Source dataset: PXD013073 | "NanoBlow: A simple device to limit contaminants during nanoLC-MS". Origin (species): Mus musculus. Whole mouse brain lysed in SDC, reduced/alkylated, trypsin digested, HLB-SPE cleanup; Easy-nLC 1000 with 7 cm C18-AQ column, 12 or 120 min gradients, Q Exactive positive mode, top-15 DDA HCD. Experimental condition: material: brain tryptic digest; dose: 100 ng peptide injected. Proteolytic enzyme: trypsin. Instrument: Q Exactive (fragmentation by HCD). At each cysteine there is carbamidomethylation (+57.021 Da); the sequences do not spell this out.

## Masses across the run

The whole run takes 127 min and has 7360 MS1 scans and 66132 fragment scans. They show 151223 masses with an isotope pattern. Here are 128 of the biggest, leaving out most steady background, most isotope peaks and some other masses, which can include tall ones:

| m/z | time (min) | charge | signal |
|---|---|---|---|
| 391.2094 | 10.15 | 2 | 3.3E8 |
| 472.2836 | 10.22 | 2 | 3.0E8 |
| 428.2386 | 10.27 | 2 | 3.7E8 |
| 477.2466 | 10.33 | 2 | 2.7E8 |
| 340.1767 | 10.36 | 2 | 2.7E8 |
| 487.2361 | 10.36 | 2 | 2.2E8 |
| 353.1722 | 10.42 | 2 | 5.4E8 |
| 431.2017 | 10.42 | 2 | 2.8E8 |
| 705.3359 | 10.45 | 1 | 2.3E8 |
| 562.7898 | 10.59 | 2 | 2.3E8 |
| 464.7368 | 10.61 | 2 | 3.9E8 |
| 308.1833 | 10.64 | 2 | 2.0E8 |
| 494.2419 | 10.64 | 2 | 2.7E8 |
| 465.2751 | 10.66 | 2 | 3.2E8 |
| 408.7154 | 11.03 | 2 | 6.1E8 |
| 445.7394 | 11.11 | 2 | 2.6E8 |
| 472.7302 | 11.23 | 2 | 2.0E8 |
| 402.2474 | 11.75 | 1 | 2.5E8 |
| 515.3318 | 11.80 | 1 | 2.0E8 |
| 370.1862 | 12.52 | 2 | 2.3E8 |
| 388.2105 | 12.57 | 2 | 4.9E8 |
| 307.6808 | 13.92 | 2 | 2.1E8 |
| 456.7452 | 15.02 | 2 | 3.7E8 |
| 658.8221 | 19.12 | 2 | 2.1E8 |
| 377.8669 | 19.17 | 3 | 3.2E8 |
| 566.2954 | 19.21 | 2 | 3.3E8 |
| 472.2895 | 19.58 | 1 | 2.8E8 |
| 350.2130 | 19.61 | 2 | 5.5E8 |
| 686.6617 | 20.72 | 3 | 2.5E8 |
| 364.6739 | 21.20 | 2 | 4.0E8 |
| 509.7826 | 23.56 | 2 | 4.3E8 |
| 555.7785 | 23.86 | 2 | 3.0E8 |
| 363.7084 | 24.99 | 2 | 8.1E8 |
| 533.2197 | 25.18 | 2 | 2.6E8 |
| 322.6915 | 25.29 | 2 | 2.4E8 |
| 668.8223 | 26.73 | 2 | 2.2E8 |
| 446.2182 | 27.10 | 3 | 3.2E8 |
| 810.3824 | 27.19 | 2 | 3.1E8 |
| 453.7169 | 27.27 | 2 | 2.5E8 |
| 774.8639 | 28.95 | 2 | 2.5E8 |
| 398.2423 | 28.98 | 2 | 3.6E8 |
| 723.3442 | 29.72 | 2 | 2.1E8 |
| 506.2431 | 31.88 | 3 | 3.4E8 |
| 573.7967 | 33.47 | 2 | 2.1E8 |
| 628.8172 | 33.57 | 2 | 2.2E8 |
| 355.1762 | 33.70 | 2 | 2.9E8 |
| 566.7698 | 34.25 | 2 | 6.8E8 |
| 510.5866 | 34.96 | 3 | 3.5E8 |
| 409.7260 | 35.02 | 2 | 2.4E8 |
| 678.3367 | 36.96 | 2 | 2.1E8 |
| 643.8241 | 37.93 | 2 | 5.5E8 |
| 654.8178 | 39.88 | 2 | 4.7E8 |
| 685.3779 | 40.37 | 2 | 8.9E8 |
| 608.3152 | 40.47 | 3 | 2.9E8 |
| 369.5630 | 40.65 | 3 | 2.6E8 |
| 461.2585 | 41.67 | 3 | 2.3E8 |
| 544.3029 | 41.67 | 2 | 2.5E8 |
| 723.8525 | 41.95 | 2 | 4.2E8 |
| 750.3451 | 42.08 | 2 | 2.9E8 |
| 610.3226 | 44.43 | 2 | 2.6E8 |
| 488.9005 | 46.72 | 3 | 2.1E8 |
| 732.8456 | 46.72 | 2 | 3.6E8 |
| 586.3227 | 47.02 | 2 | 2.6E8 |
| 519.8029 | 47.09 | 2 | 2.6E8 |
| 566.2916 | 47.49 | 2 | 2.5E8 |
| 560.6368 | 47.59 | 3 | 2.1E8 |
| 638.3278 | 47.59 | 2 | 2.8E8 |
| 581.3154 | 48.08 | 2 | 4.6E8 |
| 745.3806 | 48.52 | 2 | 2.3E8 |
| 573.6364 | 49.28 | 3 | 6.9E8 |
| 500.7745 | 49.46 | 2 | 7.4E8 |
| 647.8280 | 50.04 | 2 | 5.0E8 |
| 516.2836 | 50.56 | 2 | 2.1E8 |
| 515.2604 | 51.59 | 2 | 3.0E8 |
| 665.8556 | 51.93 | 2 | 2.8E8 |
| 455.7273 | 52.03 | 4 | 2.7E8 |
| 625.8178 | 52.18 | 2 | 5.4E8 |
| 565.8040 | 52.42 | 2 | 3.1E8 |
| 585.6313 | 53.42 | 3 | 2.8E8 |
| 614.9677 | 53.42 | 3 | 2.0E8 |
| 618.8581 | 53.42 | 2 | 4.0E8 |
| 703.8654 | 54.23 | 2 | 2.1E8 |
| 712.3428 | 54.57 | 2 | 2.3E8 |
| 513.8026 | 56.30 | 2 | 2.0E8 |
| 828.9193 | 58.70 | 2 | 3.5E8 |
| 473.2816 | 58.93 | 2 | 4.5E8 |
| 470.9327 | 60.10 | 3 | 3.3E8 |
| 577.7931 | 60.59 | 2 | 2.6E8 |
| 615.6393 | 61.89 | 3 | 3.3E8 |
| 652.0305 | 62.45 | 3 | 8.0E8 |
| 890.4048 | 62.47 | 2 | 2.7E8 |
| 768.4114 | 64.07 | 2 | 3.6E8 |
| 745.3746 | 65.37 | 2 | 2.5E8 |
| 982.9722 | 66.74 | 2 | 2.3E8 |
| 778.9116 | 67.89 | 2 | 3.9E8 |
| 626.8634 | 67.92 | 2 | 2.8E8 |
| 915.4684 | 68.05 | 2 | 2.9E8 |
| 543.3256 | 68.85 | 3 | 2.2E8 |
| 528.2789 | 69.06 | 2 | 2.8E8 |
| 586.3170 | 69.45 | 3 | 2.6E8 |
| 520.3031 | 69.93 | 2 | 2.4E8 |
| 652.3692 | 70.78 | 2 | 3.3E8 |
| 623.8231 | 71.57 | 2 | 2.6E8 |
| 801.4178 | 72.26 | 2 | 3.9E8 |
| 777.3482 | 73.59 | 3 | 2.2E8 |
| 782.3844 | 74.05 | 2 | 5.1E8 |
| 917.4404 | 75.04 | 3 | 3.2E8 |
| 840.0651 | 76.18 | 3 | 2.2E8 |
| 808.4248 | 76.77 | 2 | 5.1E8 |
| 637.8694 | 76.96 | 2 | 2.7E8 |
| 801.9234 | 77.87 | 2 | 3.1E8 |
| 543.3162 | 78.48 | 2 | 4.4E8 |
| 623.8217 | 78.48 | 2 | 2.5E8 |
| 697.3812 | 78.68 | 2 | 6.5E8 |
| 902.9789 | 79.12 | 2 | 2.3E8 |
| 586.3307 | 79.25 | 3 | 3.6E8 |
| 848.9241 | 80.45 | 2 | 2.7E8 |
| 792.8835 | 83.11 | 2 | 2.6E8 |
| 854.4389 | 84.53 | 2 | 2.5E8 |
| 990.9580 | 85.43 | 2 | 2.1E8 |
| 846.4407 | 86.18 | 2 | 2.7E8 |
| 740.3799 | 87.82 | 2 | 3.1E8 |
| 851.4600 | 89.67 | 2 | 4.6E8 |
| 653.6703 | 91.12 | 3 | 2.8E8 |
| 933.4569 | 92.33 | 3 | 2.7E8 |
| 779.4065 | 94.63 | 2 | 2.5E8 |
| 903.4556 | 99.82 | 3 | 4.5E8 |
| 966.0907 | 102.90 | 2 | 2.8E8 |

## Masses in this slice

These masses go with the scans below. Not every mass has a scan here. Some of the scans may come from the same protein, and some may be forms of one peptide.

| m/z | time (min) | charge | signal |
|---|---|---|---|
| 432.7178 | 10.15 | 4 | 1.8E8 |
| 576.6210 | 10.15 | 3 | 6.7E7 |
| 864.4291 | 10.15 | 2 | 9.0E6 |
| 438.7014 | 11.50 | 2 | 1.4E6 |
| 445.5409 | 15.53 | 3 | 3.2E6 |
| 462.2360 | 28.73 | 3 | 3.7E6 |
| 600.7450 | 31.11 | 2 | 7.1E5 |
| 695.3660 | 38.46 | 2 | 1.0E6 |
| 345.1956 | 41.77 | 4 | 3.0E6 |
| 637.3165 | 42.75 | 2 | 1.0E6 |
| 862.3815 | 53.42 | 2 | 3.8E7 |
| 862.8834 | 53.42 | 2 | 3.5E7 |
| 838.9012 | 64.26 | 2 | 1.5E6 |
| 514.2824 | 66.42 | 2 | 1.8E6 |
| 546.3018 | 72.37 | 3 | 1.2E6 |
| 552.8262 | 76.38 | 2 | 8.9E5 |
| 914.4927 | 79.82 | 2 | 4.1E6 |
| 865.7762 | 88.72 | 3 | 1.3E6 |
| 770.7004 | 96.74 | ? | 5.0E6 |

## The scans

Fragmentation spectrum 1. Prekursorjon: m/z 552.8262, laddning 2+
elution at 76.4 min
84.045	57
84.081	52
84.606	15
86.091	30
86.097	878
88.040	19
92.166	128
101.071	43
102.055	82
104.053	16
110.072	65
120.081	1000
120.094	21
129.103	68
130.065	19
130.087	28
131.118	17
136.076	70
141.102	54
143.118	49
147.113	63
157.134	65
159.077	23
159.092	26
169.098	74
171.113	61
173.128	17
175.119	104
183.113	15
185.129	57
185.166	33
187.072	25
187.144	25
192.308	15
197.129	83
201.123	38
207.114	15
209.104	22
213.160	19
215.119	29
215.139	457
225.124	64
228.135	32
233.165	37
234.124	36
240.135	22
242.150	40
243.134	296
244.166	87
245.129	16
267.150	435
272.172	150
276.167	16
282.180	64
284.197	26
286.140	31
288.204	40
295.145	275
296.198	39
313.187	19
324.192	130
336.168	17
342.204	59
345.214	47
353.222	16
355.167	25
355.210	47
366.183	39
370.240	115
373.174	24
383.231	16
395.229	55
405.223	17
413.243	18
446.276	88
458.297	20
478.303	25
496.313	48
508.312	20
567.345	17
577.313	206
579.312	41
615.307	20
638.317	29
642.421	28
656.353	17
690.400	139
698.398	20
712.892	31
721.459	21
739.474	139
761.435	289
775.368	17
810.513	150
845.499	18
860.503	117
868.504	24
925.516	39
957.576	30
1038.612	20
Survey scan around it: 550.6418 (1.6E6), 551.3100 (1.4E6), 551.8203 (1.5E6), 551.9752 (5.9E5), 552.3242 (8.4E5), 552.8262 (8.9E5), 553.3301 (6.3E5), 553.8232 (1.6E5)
Peptide candidates:
- FFAPAILTPK, near certain
Interpreted peaks: 120.081 Imm-F | 86.097 Imm-L/I | 215.139 internal LT | 267.150 a_2 | 295.145 b_2 | 810.513 y_8 | 739.474 y_7 | 370.240 y_7²⁺ | 244.166 y_2 | 197.129 internal LT-H2O | 169.098 internal AP | 129.103 y_1-H2O | 157.134 internal AI-CO | 282.180 internal PAI | 147.113 y_1 | 185.129 internal AI | 141.102 internal AP-CO | 84.081 Imm-K-NH3 | 496.313 internal PAILT | 345.214 y_3 | 366.183 b_3 | 957.576 y_9 | 130.087 y_1-NH3 | 642.421 y_6 | 187.144 internal LT-CO | 240.135 internal APA | 721.459 y_7-H2O | 458.297 y_4 | 353.222 internal APAI

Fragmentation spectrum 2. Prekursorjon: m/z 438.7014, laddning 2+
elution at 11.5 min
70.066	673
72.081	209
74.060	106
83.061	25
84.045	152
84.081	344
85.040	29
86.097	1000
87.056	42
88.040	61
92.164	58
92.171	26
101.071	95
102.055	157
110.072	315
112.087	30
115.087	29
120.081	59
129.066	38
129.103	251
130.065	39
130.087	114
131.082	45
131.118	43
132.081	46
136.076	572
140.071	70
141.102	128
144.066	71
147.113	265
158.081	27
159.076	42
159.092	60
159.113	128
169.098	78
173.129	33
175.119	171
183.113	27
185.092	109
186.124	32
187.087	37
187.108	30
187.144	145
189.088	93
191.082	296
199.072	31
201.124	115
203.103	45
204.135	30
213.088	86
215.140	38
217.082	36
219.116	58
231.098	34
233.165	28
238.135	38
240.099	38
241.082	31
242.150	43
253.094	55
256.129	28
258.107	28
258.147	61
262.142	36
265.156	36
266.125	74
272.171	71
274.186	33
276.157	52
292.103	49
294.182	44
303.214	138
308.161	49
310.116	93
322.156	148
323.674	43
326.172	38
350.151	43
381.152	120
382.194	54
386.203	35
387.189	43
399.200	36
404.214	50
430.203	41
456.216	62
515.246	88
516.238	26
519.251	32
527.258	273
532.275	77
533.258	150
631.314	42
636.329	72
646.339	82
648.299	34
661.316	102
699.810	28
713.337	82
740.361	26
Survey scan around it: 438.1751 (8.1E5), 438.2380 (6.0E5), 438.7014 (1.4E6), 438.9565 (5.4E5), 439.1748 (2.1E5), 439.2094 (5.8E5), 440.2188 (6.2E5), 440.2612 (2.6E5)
Peptide candidates:
- YWAGHDK, very likely
Interpreted peaks: 136.076 Imm-Y | 84.081 Imm-K-NH3 | 110.072 Imm-H | 527.258 y_5 | 147.113 y_1 | 129.103 y_1-H2O | 322.156 a_2 | 381.152 internal AGHD | 130.087 y_1-NH3 | 310.116 internal GHD | 713.337 y_6 | 266.125 internal AGH | 456.216 y_4 | 88.040 Imm-D | 159.092 Imm-W | 350.151 b_2 | 399.200 y_3 | 262.142 y_2

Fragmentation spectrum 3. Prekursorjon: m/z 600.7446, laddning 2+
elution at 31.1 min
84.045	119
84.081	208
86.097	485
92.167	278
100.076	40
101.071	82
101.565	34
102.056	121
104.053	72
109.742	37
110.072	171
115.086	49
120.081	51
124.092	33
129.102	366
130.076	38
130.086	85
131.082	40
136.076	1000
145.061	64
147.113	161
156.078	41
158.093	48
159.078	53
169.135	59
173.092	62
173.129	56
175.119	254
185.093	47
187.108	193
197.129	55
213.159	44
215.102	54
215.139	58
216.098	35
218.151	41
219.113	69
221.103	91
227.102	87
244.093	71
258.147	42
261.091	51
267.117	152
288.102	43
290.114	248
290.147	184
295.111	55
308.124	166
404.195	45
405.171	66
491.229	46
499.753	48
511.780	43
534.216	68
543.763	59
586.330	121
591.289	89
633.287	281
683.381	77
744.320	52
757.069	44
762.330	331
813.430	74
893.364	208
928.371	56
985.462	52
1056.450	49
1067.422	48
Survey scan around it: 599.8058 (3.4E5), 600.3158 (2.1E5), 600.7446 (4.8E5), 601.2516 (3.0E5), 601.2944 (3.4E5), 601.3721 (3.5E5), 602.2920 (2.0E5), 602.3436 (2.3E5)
Peptide candidates:
- GSYMEVEDN[Deamidated]R, near certain
Interpreted peaks: 136.076 Imm-Y | 762.330 y_6 | 633.287 y_5 | 175.119 y_1 | 290.114 b_3-H2O | 893.364 y_7 | 290.147 y_2 | 308.124 b_3 | 102.056 Imm-E | 84.045 Imm-E-H2O | 104.053 Imm-M | 534.216 y_4 | 405.171 y_3 | 145.061 b_2 | 744.320 y_6-H2O | 158.093 y_1-NH3

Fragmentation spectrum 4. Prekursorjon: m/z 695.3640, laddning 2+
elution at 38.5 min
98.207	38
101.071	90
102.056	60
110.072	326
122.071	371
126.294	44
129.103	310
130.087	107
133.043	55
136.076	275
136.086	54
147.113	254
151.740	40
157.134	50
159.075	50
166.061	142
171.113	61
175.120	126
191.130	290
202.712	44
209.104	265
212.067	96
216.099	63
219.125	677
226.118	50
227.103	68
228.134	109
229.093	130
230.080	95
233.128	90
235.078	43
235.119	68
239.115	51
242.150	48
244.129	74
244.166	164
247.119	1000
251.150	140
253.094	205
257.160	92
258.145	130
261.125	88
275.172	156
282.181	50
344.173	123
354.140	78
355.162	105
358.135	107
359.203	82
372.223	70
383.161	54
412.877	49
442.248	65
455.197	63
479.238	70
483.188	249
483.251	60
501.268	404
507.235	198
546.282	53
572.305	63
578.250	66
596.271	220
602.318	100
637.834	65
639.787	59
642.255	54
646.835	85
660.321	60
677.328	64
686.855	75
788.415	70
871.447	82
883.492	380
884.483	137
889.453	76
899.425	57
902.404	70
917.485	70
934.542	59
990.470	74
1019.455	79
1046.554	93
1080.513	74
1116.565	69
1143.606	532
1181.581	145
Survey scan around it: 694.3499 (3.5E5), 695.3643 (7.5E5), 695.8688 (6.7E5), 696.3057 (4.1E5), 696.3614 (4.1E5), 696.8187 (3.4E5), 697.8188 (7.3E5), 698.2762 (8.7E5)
Peptide candidates:
- TAARTTWTPASAR, toss-up
Interpreted peaks: 501.268 b_5 | 175.120 y_1 | 602.318 b_6 | 871.447 b_8-H2O | 889.453 b_8 | 686.855 precursor-NH3²⁺ | 244.129 b_3 | 788.415 b_7 | 226.118 b_3-H2O

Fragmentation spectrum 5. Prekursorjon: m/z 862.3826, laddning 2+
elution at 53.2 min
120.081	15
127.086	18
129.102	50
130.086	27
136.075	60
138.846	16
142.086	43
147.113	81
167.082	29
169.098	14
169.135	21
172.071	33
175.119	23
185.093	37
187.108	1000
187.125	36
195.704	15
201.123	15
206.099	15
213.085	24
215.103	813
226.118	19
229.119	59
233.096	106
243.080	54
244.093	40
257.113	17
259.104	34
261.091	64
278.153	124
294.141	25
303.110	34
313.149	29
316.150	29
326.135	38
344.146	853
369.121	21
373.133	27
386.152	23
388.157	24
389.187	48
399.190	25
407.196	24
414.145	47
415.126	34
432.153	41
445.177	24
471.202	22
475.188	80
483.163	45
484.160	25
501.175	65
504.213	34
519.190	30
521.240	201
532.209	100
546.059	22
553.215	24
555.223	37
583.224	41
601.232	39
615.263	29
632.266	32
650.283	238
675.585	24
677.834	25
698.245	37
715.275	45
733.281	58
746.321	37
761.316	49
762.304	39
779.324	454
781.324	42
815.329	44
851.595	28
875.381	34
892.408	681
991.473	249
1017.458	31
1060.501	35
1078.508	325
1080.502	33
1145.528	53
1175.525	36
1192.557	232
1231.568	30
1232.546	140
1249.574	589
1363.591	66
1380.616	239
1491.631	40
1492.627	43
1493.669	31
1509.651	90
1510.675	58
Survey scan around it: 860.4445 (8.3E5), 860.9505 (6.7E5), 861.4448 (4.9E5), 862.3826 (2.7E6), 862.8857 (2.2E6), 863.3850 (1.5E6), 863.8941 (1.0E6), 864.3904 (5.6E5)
Peptide candidates:
- DVEMGNSVIEENEMK, near certain
Interpreted peaks: 187.108 a_2 | 344.146 b_3 | 215.103 b_2 | 892.408 y_7 | 1249.574 y_11 | 779.324 y_6 | 1078.508 y_9 | 991.473 y_8 | 1380.616 y_12 | 650.283 y_5 | 1192.557 y_10 | 521.240 y_4 | 1232.546 y_11-NH3 | 278.153 y_2 | 233.096 internal EM-CO | 532.209 b_5 | 1509.651 y_13 | 147.113 y_1 | 475.188 b_4 | 1363.591 y_12-NH3 | 261.091 internal EM | 229.119 internal VE | 733.281 b_7 | 243.080 internal EM-H2O | 129.102 y_1-H2O | 761.316 y_6-H2O | 389.187 y_3-H2O | 715.275 b_7-H2O | 815.329 b_8-NH3 | 1492.627 y_13-NH3 | 432.153 internal EMGN | 244.093 internal EN | 762.304 y_6-NH3 | 326.135 b_3-H2O | 746.321 y_13-H2O²⁺ | 1175.525 y_10-NH3 | 1060.501 y_9-H2O | 259.104 internal GNS | 875.381 y_7-NH3 | 303.110 internal MGN | 504.213 y_4-NH3 | 172.071 internal GN | 632.266 y_5-H2O | 1231.568 y_11-H2O | 316.150 a_3 | 373.133 internal EEN | 130.086 y_1-NH3 | 407.196 y_3 | 201.123 internal VE-CO

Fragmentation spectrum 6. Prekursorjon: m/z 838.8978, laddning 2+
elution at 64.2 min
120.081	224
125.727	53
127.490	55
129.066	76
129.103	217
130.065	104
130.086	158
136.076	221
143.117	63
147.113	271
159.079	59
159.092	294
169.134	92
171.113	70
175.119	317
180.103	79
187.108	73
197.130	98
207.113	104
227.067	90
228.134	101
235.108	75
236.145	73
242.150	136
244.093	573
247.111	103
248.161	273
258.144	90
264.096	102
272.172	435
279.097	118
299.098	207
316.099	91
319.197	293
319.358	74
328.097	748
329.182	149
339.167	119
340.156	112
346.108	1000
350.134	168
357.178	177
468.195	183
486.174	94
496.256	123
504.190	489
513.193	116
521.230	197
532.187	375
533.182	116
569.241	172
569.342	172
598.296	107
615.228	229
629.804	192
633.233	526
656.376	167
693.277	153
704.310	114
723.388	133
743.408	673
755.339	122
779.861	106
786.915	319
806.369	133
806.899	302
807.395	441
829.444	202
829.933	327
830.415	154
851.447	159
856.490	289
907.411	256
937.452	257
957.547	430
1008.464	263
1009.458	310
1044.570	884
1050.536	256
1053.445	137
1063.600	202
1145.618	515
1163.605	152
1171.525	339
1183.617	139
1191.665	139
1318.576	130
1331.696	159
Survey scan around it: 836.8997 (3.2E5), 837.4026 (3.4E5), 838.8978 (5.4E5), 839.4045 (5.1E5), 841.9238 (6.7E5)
Peptide candidates:
- [Gln->pyro-Glu]-QSM[Oxidation]WTSTISSHLATK, near certain
Interpreted peaks: 346.108 b_3 | 1044.570 y_10 | 328.097 b_3-H2O | 743.408 y_7 | 633.233 b_5 | 1145.618 y_11 | 504.190 a_4 | 807.395 precursor-CH4SO²⁺ isotope | 532.187 b_4 | 806.899 precursor-CH4SO²⁺ | 159.092 Imm-W | 319.197 y_3 | 856.490 y_8 | 248.161 y_2 | 147.113 y_1 | 615.228 b_5-H2O | 129.103 y_1-H2O | 569.342 y_5 | 656.376 y_6 | 1331.696 y_12 | 130.086 y_1-NH3

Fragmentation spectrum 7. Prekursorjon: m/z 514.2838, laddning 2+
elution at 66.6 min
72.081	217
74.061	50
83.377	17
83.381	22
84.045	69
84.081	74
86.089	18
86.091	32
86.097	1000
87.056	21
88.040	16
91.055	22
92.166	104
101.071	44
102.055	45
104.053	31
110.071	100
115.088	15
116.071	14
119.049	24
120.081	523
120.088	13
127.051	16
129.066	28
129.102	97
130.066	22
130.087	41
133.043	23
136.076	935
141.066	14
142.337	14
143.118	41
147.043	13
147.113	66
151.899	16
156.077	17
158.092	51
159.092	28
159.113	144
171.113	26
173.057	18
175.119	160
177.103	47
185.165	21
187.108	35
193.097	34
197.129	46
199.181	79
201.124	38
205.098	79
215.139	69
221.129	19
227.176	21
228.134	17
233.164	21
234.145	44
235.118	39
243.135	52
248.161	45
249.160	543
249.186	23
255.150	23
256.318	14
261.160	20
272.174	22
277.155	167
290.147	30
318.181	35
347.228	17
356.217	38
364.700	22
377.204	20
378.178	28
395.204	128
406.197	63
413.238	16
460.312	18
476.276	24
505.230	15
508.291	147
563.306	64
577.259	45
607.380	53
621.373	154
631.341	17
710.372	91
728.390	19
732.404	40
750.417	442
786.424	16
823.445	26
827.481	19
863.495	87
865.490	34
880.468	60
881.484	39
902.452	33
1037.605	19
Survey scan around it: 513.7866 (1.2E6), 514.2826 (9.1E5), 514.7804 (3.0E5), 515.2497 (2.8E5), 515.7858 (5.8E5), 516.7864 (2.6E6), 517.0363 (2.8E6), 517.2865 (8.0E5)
Peptide candidates:
- FGLFSVETK, near certain
Interpreted peaks: 86.097 Imm-L/I | 120.081 Imm-F | 72.081 Imm-V | 129.102 y_1-H2O | 710.372 y_6 | 205.098 b_2 | 84.081 Imm-K-NH3 | 84.045 Imm-E-H2O | 147.113 y_1 | 563.306 y_5 | 880.468 y_8 | 74.061 Imm-T | 177.103 a_2 | 102.055 Imm-E | 248.161 y_2 | 130.087 y_1-NH3 | 318.181 b_3 | 823.445 y_7 | 476.276 y_4 | 377.204 y_3

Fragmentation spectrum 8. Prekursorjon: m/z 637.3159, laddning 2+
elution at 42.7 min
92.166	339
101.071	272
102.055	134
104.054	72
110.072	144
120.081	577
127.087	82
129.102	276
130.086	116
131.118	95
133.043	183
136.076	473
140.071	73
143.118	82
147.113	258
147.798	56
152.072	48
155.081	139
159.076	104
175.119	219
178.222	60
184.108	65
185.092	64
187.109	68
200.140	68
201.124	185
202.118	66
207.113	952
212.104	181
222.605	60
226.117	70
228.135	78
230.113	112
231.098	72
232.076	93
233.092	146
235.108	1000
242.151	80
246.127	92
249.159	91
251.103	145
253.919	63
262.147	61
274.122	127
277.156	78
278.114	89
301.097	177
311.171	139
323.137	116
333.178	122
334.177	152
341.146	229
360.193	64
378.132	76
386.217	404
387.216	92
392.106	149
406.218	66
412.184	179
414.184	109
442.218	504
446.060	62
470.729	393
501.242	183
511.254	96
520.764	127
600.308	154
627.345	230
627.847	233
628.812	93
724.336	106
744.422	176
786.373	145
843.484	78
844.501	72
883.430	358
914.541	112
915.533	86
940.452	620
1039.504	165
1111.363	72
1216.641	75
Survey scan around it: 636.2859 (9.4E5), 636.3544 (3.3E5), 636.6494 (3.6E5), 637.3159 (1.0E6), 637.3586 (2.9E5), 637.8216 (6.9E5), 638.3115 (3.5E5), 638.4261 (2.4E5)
Peptide candidates:
- SFVGPGEVDGPGR, near certain
Interpreted peaks: 235.108 b_2 | 207.113 a_2 | 940.452 y_10 | 120.081 Imm-F | 442.218 y_9²⁺ | 386.217 y_4 | 470.729 y_10²⁺ | 883.430 y_9 | 341.146 internal GPGE | 175.119 y_1 | 501.242 y_5 | 212.104 internal GPG | 600.308 y_6 | 334.177 b_3 | 786.373 y_8 | 155.081 internal GP | 311.171 internal VGPG | 102.055 Imm-E | 511.254 y_11-H2O²⁺ | 127.087 internal GP-CO

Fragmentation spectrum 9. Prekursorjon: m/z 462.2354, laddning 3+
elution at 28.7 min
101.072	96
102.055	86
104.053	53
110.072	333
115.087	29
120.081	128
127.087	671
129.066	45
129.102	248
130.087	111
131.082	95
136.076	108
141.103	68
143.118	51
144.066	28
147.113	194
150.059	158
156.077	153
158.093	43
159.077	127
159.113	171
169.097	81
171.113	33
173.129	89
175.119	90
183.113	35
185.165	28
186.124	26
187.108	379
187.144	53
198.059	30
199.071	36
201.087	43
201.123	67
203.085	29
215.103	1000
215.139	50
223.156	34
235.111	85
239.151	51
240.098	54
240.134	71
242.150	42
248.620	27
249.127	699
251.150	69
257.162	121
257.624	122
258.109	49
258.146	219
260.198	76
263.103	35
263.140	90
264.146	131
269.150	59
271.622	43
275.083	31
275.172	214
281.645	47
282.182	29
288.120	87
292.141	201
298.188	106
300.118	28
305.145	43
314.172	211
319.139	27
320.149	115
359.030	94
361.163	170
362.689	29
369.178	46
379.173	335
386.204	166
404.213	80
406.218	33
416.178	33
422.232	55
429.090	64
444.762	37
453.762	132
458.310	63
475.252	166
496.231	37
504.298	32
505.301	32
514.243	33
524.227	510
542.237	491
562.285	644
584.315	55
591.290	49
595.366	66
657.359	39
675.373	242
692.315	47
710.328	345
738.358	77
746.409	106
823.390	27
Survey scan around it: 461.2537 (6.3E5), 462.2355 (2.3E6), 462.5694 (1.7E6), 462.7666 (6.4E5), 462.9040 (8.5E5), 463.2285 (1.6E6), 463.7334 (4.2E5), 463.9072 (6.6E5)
Peptide candidates:
- HVSSMPAPRQM[Oxidation]K, very likely
Interpreted peaks: 524.227 b_5-H2O | 542.237 b_5 | 710.328 b_7 | 110.072 Imm-H | 129.102 y_1-H2O | 675.373 y_5 | 147.113 y_1 | 320.149 b_6²⁺ | 130.087 y_1-NH3 | 746.409 y_6 | 101.072 Imm-Q | 422.232 y_7²⁺ | 104.053 Imm-M | 692.315 b_7-H2O | 271.622 b_5²⁺ | 514.243 a_5

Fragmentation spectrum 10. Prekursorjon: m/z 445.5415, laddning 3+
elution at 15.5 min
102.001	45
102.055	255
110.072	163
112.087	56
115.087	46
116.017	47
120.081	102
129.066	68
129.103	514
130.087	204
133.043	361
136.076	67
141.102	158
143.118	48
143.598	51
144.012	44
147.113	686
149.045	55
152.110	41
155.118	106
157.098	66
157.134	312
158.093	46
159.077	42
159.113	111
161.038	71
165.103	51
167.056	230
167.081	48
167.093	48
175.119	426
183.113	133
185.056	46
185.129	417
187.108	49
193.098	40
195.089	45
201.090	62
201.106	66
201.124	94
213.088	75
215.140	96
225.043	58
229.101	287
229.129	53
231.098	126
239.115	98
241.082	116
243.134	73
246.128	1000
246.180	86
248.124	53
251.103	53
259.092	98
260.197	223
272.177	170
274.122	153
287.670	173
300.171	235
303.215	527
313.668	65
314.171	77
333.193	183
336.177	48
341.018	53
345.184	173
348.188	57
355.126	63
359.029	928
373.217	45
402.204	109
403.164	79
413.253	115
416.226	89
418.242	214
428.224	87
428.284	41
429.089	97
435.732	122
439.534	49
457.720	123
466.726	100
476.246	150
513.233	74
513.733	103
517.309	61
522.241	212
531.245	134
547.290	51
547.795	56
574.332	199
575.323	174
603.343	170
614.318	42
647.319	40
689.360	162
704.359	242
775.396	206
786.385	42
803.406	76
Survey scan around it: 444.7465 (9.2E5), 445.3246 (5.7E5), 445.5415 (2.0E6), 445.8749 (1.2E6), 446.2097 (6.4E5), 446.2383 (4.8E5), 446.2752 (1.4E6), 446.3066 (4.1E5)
Peptide candidates:
- CLEENN[Deamidated]GVDKR, likely
- CIEENN[Deamidated]GVDKR, long shot
I/L variants: identical fragment masses.
Interpreted peaks for the first candidate: 246.128 a_2 | 303.215 y_2 | 175.119 y_1 | 133.043 a_1 | 102.055 Imm-E | 418.242 y_3 | 522.241 y_9-H2O²⁺ | 574.332 y_5 | 287.670 y_5²⁺ | 345.184 y_6²⁺ | 689.360 y_6 | 274.122 b_2 | 531.245 y_9²⁺ | 457.720 y_8-H2O²⁺ | 402.204 y_7²⁺ | 466.726 y_8²⁺ | 403.164 b_3 | 803.406 y_7 | 517.309 y_4 | 112.087 Imm-R-NH3 | 143.598 y_2-NH3²⁺ | 439.534 precursor-H2O³⁺ | 336.177 y_6-H2O²⁺ | 158.093 y_1-NH3 | 152.110 y_2²⁺

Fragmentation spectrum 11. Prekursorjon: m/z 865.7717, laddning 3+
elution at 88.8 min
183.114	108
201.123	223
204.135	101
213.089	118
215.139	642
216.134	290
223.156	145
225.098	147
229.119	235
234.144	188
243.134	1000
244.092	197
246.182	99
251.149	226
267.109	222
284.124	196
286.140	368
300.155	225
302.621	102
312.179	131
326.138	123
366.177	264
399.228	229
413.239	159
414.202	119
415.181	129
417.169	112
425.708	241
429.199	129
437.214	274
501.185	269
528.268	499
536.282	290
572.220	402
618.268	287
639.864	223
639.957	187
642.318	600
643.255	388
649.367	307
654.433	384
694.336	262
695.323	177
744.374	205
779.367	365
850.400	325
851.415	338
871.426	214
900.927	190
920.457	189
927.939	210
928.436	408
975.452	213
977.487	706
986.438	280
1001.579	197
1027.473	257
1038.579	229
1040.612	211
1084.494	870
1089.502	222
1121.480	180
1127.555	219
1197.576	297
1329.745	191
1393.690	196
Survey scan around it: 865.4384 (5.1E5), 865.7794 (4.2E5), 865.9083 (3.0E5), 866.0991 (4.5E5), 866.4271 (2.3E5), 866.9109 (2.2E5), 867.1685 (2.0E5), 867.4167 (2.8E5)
Peptide candidates:
- LEVDAIVNAAN[Deamidated]SSLLGGGGVDGCIHR, toss-up
- LEVDAIVNAANSSLLGGGGVDGCIHR picked at isotope +1, long shot
- LEVDAIVN[Deamidated]AANSSLLGGGGVDGCIHR, long shot
Interpreted peaks for the first candidate: 243.134 b_2 | 1084.494 y_11 | 215.139 a_2 | 642.318 y_5 | 528.268 b_5 | 928.436 y_19²⁺ | 286.140 internal VDA | 1197.576 y_12 | 1027.473 y_10 | 399.228 internal VDAI | 300.155 internal DAI | 1127.555 y_23²⁺ | 871.426 y_18²⁺ | 312.179 y_2 | 415.181 internal EVDA

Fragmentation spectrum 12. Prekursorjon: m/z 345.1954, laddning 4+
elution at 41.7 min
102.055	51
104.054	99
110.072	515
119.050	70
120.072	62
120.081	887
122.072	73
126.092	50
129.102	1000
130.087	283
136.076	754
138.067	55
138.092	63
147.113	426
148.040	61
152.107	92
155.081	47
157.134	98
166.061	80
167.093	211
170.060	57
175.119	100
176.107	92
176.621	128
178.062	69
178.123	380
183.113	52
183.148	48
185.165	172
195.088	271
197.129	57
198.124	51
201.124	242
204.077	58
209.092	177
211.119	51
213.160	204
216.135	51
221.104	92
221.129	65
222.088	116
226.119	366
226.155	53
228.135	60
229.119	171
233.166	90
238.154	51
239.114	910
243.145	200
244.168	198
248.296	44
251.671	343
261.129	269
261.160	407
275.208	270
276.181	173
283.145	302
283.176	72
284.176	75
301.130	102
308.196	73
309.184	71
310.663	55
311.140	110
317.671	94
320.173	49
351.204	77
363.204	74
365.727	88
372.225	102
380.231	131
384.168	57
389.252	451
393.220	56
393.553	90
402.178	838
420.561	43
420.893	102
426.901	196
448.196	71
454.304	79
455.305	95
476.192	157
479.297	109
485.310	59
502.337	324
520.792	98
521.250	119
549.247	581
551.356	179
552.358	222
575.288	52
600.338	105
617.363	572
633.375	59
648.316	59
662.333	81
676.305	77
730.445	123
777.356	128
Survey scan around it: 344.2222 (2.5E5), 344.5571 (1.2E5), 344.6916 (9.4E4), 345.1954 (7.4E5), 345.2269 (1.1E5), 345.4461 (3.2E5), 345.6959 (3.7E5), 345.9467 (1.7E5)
Peptide candidates:
- VTHYFIDLNKK, near certain
Interpreted peaks: 129.102 y_1-H2O | 120.081 Imm-F | 402.178 internal THY | 136.076 Imm-Y | 549.247 internal THYF | 617.363 y_5 | 110.072 Imm-H | 389.252 y_3 | 147.113 y_1 | 251.671 y_4²⁺ | 502.337 y_4 | 130.087 y_1-NH3 | 275.208 y_2 | 201.124 b_2 | 426.901 y_10³⁺ | 730.445 y_6 | 600.338 y_5-NH3 | 372.225 y_3-NH3 | 520.792 y_8²⁺ | 365.727 y_6²⁺ | 448.196 internal HYF | 309.184 y_5²⁺ | 648.316 b_5 | 485.310 y_4-NH3 | 384.168 internal THY-H2O | 393.220 y_9³⁺ | 183.113 b_2-H2O | 320.173 b_3-H2O

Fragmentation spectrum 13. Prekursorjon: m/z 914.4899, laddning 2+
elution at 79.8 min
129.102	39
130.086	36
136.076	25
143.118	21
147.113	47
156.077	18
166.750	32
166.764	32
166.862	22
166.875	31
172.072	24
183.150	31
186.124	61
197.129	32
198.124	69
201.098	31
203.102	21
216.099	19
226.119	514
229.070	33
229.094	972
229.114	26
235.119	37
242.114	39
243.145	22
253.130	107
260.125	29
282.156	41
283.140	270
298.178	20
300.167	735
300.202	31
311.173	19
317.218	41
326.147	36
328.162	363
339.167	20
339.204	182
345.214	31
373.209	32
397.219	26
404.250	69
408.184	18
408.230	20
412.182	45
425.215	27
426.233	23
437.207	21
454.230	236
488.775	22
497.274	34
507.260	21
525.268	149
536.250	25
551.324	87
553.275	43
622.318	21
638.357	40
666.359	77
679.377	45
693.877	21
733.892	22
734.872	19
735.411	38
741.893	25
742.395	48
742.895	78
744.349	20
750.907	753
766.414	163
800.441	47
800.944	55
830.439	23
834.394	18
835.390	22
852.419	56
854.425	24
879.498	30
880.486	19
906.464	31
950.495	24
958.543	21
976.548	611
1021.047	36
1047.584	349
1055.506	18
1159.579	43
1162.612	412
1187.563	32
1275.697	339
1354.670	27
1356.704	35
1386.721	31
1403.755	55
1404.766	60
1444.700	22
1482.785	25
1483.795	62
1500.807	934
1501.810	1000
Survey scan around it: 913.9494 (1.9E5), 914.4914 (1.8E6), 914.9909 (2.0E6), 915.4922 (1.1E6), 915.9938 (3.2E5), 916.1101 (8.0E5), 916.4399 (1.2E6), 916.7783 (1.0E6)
Peptide candidates:
- GGNVPQLDAPISQFSGLK, near certain
Interpreted peaks: 1501.810 y_14 isotope | 229.094 b_3 | 1500.807 y_14 | 750.907 y_14²⁺ | 300.167 a_4 | 976.548 y_9 | 226.119 internal PQ | 1162.612 y_11 | 328.162 b_4 | 1047.584 y_10 | 1275.697 y_12 | 454.230 internal PQLD | 339.204 internal PQL | 766.414 y_7 | 525.268 internal PQLDA | 551.324 y_5 | 742.895 y_14-NH3²⁺ isotope | 666.359 b_7 | 404.250 y_4 | 198.124 internal PQ-CO | 1404.766 y_13 isotope | 852.419 b_9 | 1403.755 y_13 | 800.944 y_15²⁺ isotope | 742.395 y_14-NH3²⁺ | 800.441 y_15²⁺ | 147.113 y_1 | 679.377 y_6 | 553.275 b_6 | 317.218 y_3 | 638.357 y_12²⁺ | 129.102 y_1-H2O | 130.086 y_1-NH3 | 197.129 internal VP | 1386.721 y_13-NH3 | 201.098 a_3 | 879.498 y_8 | 425.215 b_5 | 397.219 a_5 | 536.250 b_6-NH3 | 1482.785 y_14-H2O | 172.072 internal GN | 426.233 internal PISQ | 835.390 b_9-NH3 | 488.775 y_9²⁺ | 622.318 internal PQLDAP | 958.543 y_9-H2O | 298.178 internal PIS | 311.173 internal NVP | 216.099 internal SQ | 408.184 b_5-NH3

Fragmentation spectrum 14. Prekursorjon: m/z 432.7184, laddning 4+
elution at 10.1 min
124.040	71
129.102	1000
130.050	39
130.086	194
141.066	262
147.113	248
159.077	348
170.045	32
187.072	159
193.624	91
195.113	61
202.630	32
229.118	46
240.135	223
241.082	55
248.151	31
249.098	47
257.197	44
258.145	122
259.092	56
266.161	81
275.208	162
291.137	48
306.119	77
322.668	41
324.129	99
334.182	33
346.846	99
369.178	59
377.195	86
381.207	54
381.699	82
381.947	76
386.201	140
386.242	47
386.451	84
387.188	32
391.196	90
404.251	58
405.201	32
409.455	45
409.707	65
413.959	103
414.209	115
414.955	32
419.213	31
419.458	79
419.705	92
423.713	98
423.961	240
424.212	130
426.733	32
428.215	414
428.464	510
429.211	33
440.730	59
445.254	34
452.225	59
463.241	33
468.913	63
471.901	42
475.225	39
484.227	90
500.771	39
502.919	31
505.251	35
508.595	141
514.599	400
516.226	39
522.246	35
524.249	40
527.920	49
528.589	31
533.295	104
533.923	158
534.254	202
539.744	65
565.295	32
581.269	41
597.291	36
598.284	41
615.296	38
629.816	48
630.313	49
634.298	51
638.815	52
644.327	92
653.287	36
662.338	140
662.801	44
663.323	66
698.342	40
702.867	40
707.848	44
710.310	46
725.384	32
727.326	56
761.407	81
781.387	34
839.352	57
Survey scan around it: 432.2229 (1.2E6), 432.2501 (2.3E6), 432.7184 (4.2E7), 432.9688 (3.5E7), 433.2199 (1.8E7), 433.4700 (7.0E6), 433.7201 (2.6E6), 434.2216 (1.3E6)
Peptide candidates:
- LDDYFIAEVEKEEK, very likely
Interpreted peaks: 129.102 y_1-H2O | 428.464 precursor-NH3⁴⁺ | 428.215 precursor-H2O⁴⁺ | 147.113 y_1 | 130.086 y_1-NH3 | 662.338 y_5 | 258.145 y_2-H2O | 533.295 y_4 | 644.327 y_5-H2O | 761.407 y_6 | 381.207 y_6²⁺ | 229.118 b_2 | 322.668 y_5-H2O²⁺ | 405.201 y_3 | 387.188 y_3-H2O

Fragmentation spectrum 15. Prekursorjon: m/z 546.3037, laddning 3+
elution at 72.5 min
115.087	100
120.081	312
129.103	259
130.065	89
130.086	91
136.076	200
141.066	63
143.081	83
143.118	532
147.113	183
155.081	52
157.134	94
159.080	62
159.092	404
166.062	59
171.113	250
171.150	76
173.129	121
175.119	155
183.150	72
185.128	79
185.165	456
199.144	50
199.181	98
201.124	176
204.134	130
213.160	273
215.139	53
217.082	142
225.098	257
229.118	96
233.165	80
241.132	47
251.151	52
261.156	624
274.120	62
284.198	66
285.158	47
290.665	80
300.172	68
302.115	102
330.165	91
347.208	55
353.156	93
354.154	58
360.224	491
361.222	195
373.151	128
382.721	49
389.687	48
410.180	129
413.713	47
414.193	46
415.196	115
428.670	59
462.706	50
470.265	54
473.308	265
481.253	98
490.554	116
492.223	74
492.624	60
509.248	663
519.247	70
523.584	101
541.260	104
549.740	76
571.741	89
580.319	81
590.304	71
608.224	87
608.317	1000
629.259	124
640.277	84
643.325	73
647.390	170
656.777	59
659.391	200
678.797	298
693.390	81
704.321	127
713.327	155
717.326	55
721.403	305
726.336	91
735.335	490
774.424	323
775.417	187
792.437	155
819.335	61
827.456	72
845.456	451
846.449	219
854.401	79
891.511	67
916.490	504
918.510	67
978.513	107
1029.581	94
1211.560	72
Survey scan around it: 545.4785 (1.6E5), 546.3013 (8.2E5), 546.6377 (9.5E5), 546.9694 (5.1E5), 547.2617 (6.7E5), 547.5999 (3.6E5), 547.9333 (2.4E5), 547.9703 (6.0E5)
Peptide candidates:
- SHQGVVIAADWLVGGK, near certain
Interpreted peaks: 608.317 b_6 | 509.248 b_5 | 261.156 y_3 | 916.490 y_9 | 360.224 y_4 | 185.165 internal VI-CO | 845.456 y_8 | 159.092 Imm-W | 774.424 y_7 | 721.403 b_7 | 213.160 internal VI | 473.308 y_5 | 129.103 y_1-H2O | 225.098 b_2 | 846.449 b_9-NH3 | 659.391 y_6 | 147.113 y_1 | 792.437 b_8 | 204.134 y_2 | 410.180 b_4 | 373.151 internal ADW | 415.196 internal DWL | 978.513 b_10 | 302.115 internal DW | 115.087 internal AA-CO | 481.253 a_5 | 157.134 internal IA-CO | 1029.581 y_10 | 353.156 b_3 | 130.086 y_1-NH3 | 143.081 internal AA | 580.319 a_6 | 185.128 internal IA | 171.150 internal VV-CO | 492.223 b_5-NH3 | 590.304 b_6-H2O | 300.172 internal WL | 284.198 internal VIA | 274.120 internal DW-CO | 199.144 internal VV | 285.158 internal QGV

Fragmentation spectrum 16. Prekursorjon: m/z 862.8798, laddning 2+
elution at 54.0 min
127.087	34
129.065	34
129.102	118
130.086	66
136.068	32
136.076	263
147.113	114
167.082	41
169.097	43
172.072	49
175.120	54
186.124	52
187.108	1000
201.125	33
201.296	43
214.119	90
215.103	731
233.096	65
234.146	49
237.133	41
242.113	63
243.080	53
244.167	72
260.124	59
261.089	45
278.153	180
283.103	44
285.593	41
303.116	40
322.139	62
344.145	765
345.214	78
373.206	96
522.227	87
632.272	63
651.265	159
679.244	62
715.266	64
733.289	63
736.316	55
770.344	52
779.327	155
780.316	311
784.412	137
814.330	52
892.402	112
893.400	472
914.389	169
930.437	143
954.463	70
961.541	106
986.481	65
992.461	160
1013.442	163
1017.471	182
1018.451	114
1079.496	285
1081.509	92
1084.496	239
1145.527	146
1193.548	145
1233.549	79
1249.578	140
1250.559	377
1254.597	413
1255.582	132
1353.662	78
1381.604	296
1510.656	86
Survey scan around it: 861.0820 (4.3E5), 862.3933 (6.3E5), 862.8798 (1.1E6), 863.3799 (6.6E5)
Compared with scan 5, this peptide measures about 0.99 Da heavier. The peaks in common include scan 5's b_2, b_3, b_7, y_1 and y_2. Shifted by that mass: scan 5's y_4 to 522.227, y_5 to 651.265, y_6 to 780.316, y_7 to 893.400, y_8 to 992.461.
Peptide candidates:
- DVEMGNSVIEEN[Deamidated]EMK, very likely
Interpreted peaks: 187.108 a_2 | 344.145 b_3 | 215.103 b_2 | 893.400 y_7 | 1250.559 y_11 | 780.316 y_6 | 1381.604 y_12 | 1079.496 y_9 | 278.153 y_2 | 992.461 y_8 | 651.265 y_5 | 1193.548 y_10 | 129.102 y_1-H2O | 147.113 y_1 | 522.227 y_4 | 1510.656 y_13 | 1233.549 y_11-NH3 | 130.086 y_1-NH3 | 233.096 internal EM-CO | 715.266 b_7-H2O | 733.289 b_7 | 243.080 internal EM-H2O | 814.330 b_8-H2O | 172.072 internal GN | 261.089 internal EM | 303.116 internal MGN

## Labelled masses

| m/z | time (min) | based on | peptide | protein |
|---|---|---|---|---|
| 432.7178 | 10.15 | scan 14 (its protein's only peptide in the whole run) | LDDYFIAEVEKEEK | Ylpm1 (rests on one peptide) |
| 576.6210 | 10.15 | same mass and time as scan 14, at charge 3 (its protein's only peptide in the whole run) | LDDYFIAEVEKEEK | Ylpm1 (rests on one peptide) |
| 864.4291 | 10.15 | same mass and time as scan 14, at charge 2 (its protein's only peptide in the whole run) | LDDYFIAEVEKEEK | Ylpm1 (rests on one peptide) |
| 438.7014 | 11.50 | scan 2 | YWAGHDK | Cntn1 |
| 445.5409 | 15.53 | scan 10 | CLEENN[Deamidated]GVDKR (I or L uncertain) | Slc1a3 (or a close relative) |
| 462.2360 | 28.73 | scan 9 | HVSSMPAPRQM[Oxidation]K | Apc |
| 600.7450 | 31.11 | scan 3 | GSYMEVEDN[Deamidated]R | Aqp4 |
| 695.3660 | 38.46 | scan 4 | TAARTTWTPASAR (uncertain) | Letm1, if the peptide is right |
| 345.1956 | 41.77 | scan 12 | VTHYFIDLNKK | Phyhip |
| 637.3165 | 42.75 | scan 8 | SFVGPGEVDGPGR | Cep170b |
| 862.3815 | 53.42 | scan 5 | DVEMGNSVIEENEMK | Slc1a3 |
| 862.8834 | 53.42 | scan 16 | DVEMGNSVIEEN[Deamidated]EMK | Slc1a3 |
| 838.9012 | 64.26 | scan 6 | [Gln->pyro-Glu]-QSM[Oxidation]WTSTISSHLATK | Qdpr |
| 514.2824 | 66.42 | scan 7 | FGLFSVETK | Pi4ka |
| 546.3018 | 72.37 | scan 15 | SHQGVVIAADWLVGGK | Wdr37 |
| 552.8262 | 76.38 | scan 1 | FFAPAILTPK | Rasal1 |
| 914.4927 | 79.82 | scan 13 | GGNVPQLDAPISQFSGLK | Cadps |
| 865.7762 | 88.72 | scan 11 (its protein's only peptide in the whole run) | LEVDAIVNAAN[Deamidated]SSLLGGGGVDGCIHR (uncertain) | Macrod1, if the peptide is right (rests on one peptide) |
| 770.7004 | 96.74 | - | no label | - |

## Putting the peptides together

- Scans 5, 10 and 16: 2 peptides of Excitatory amino acid transporter 1 (Slc1a3, P56564). These scans cover residues 375-385 and 506-520 of its 543 residues. 1 of the peptides could also come from a close relative.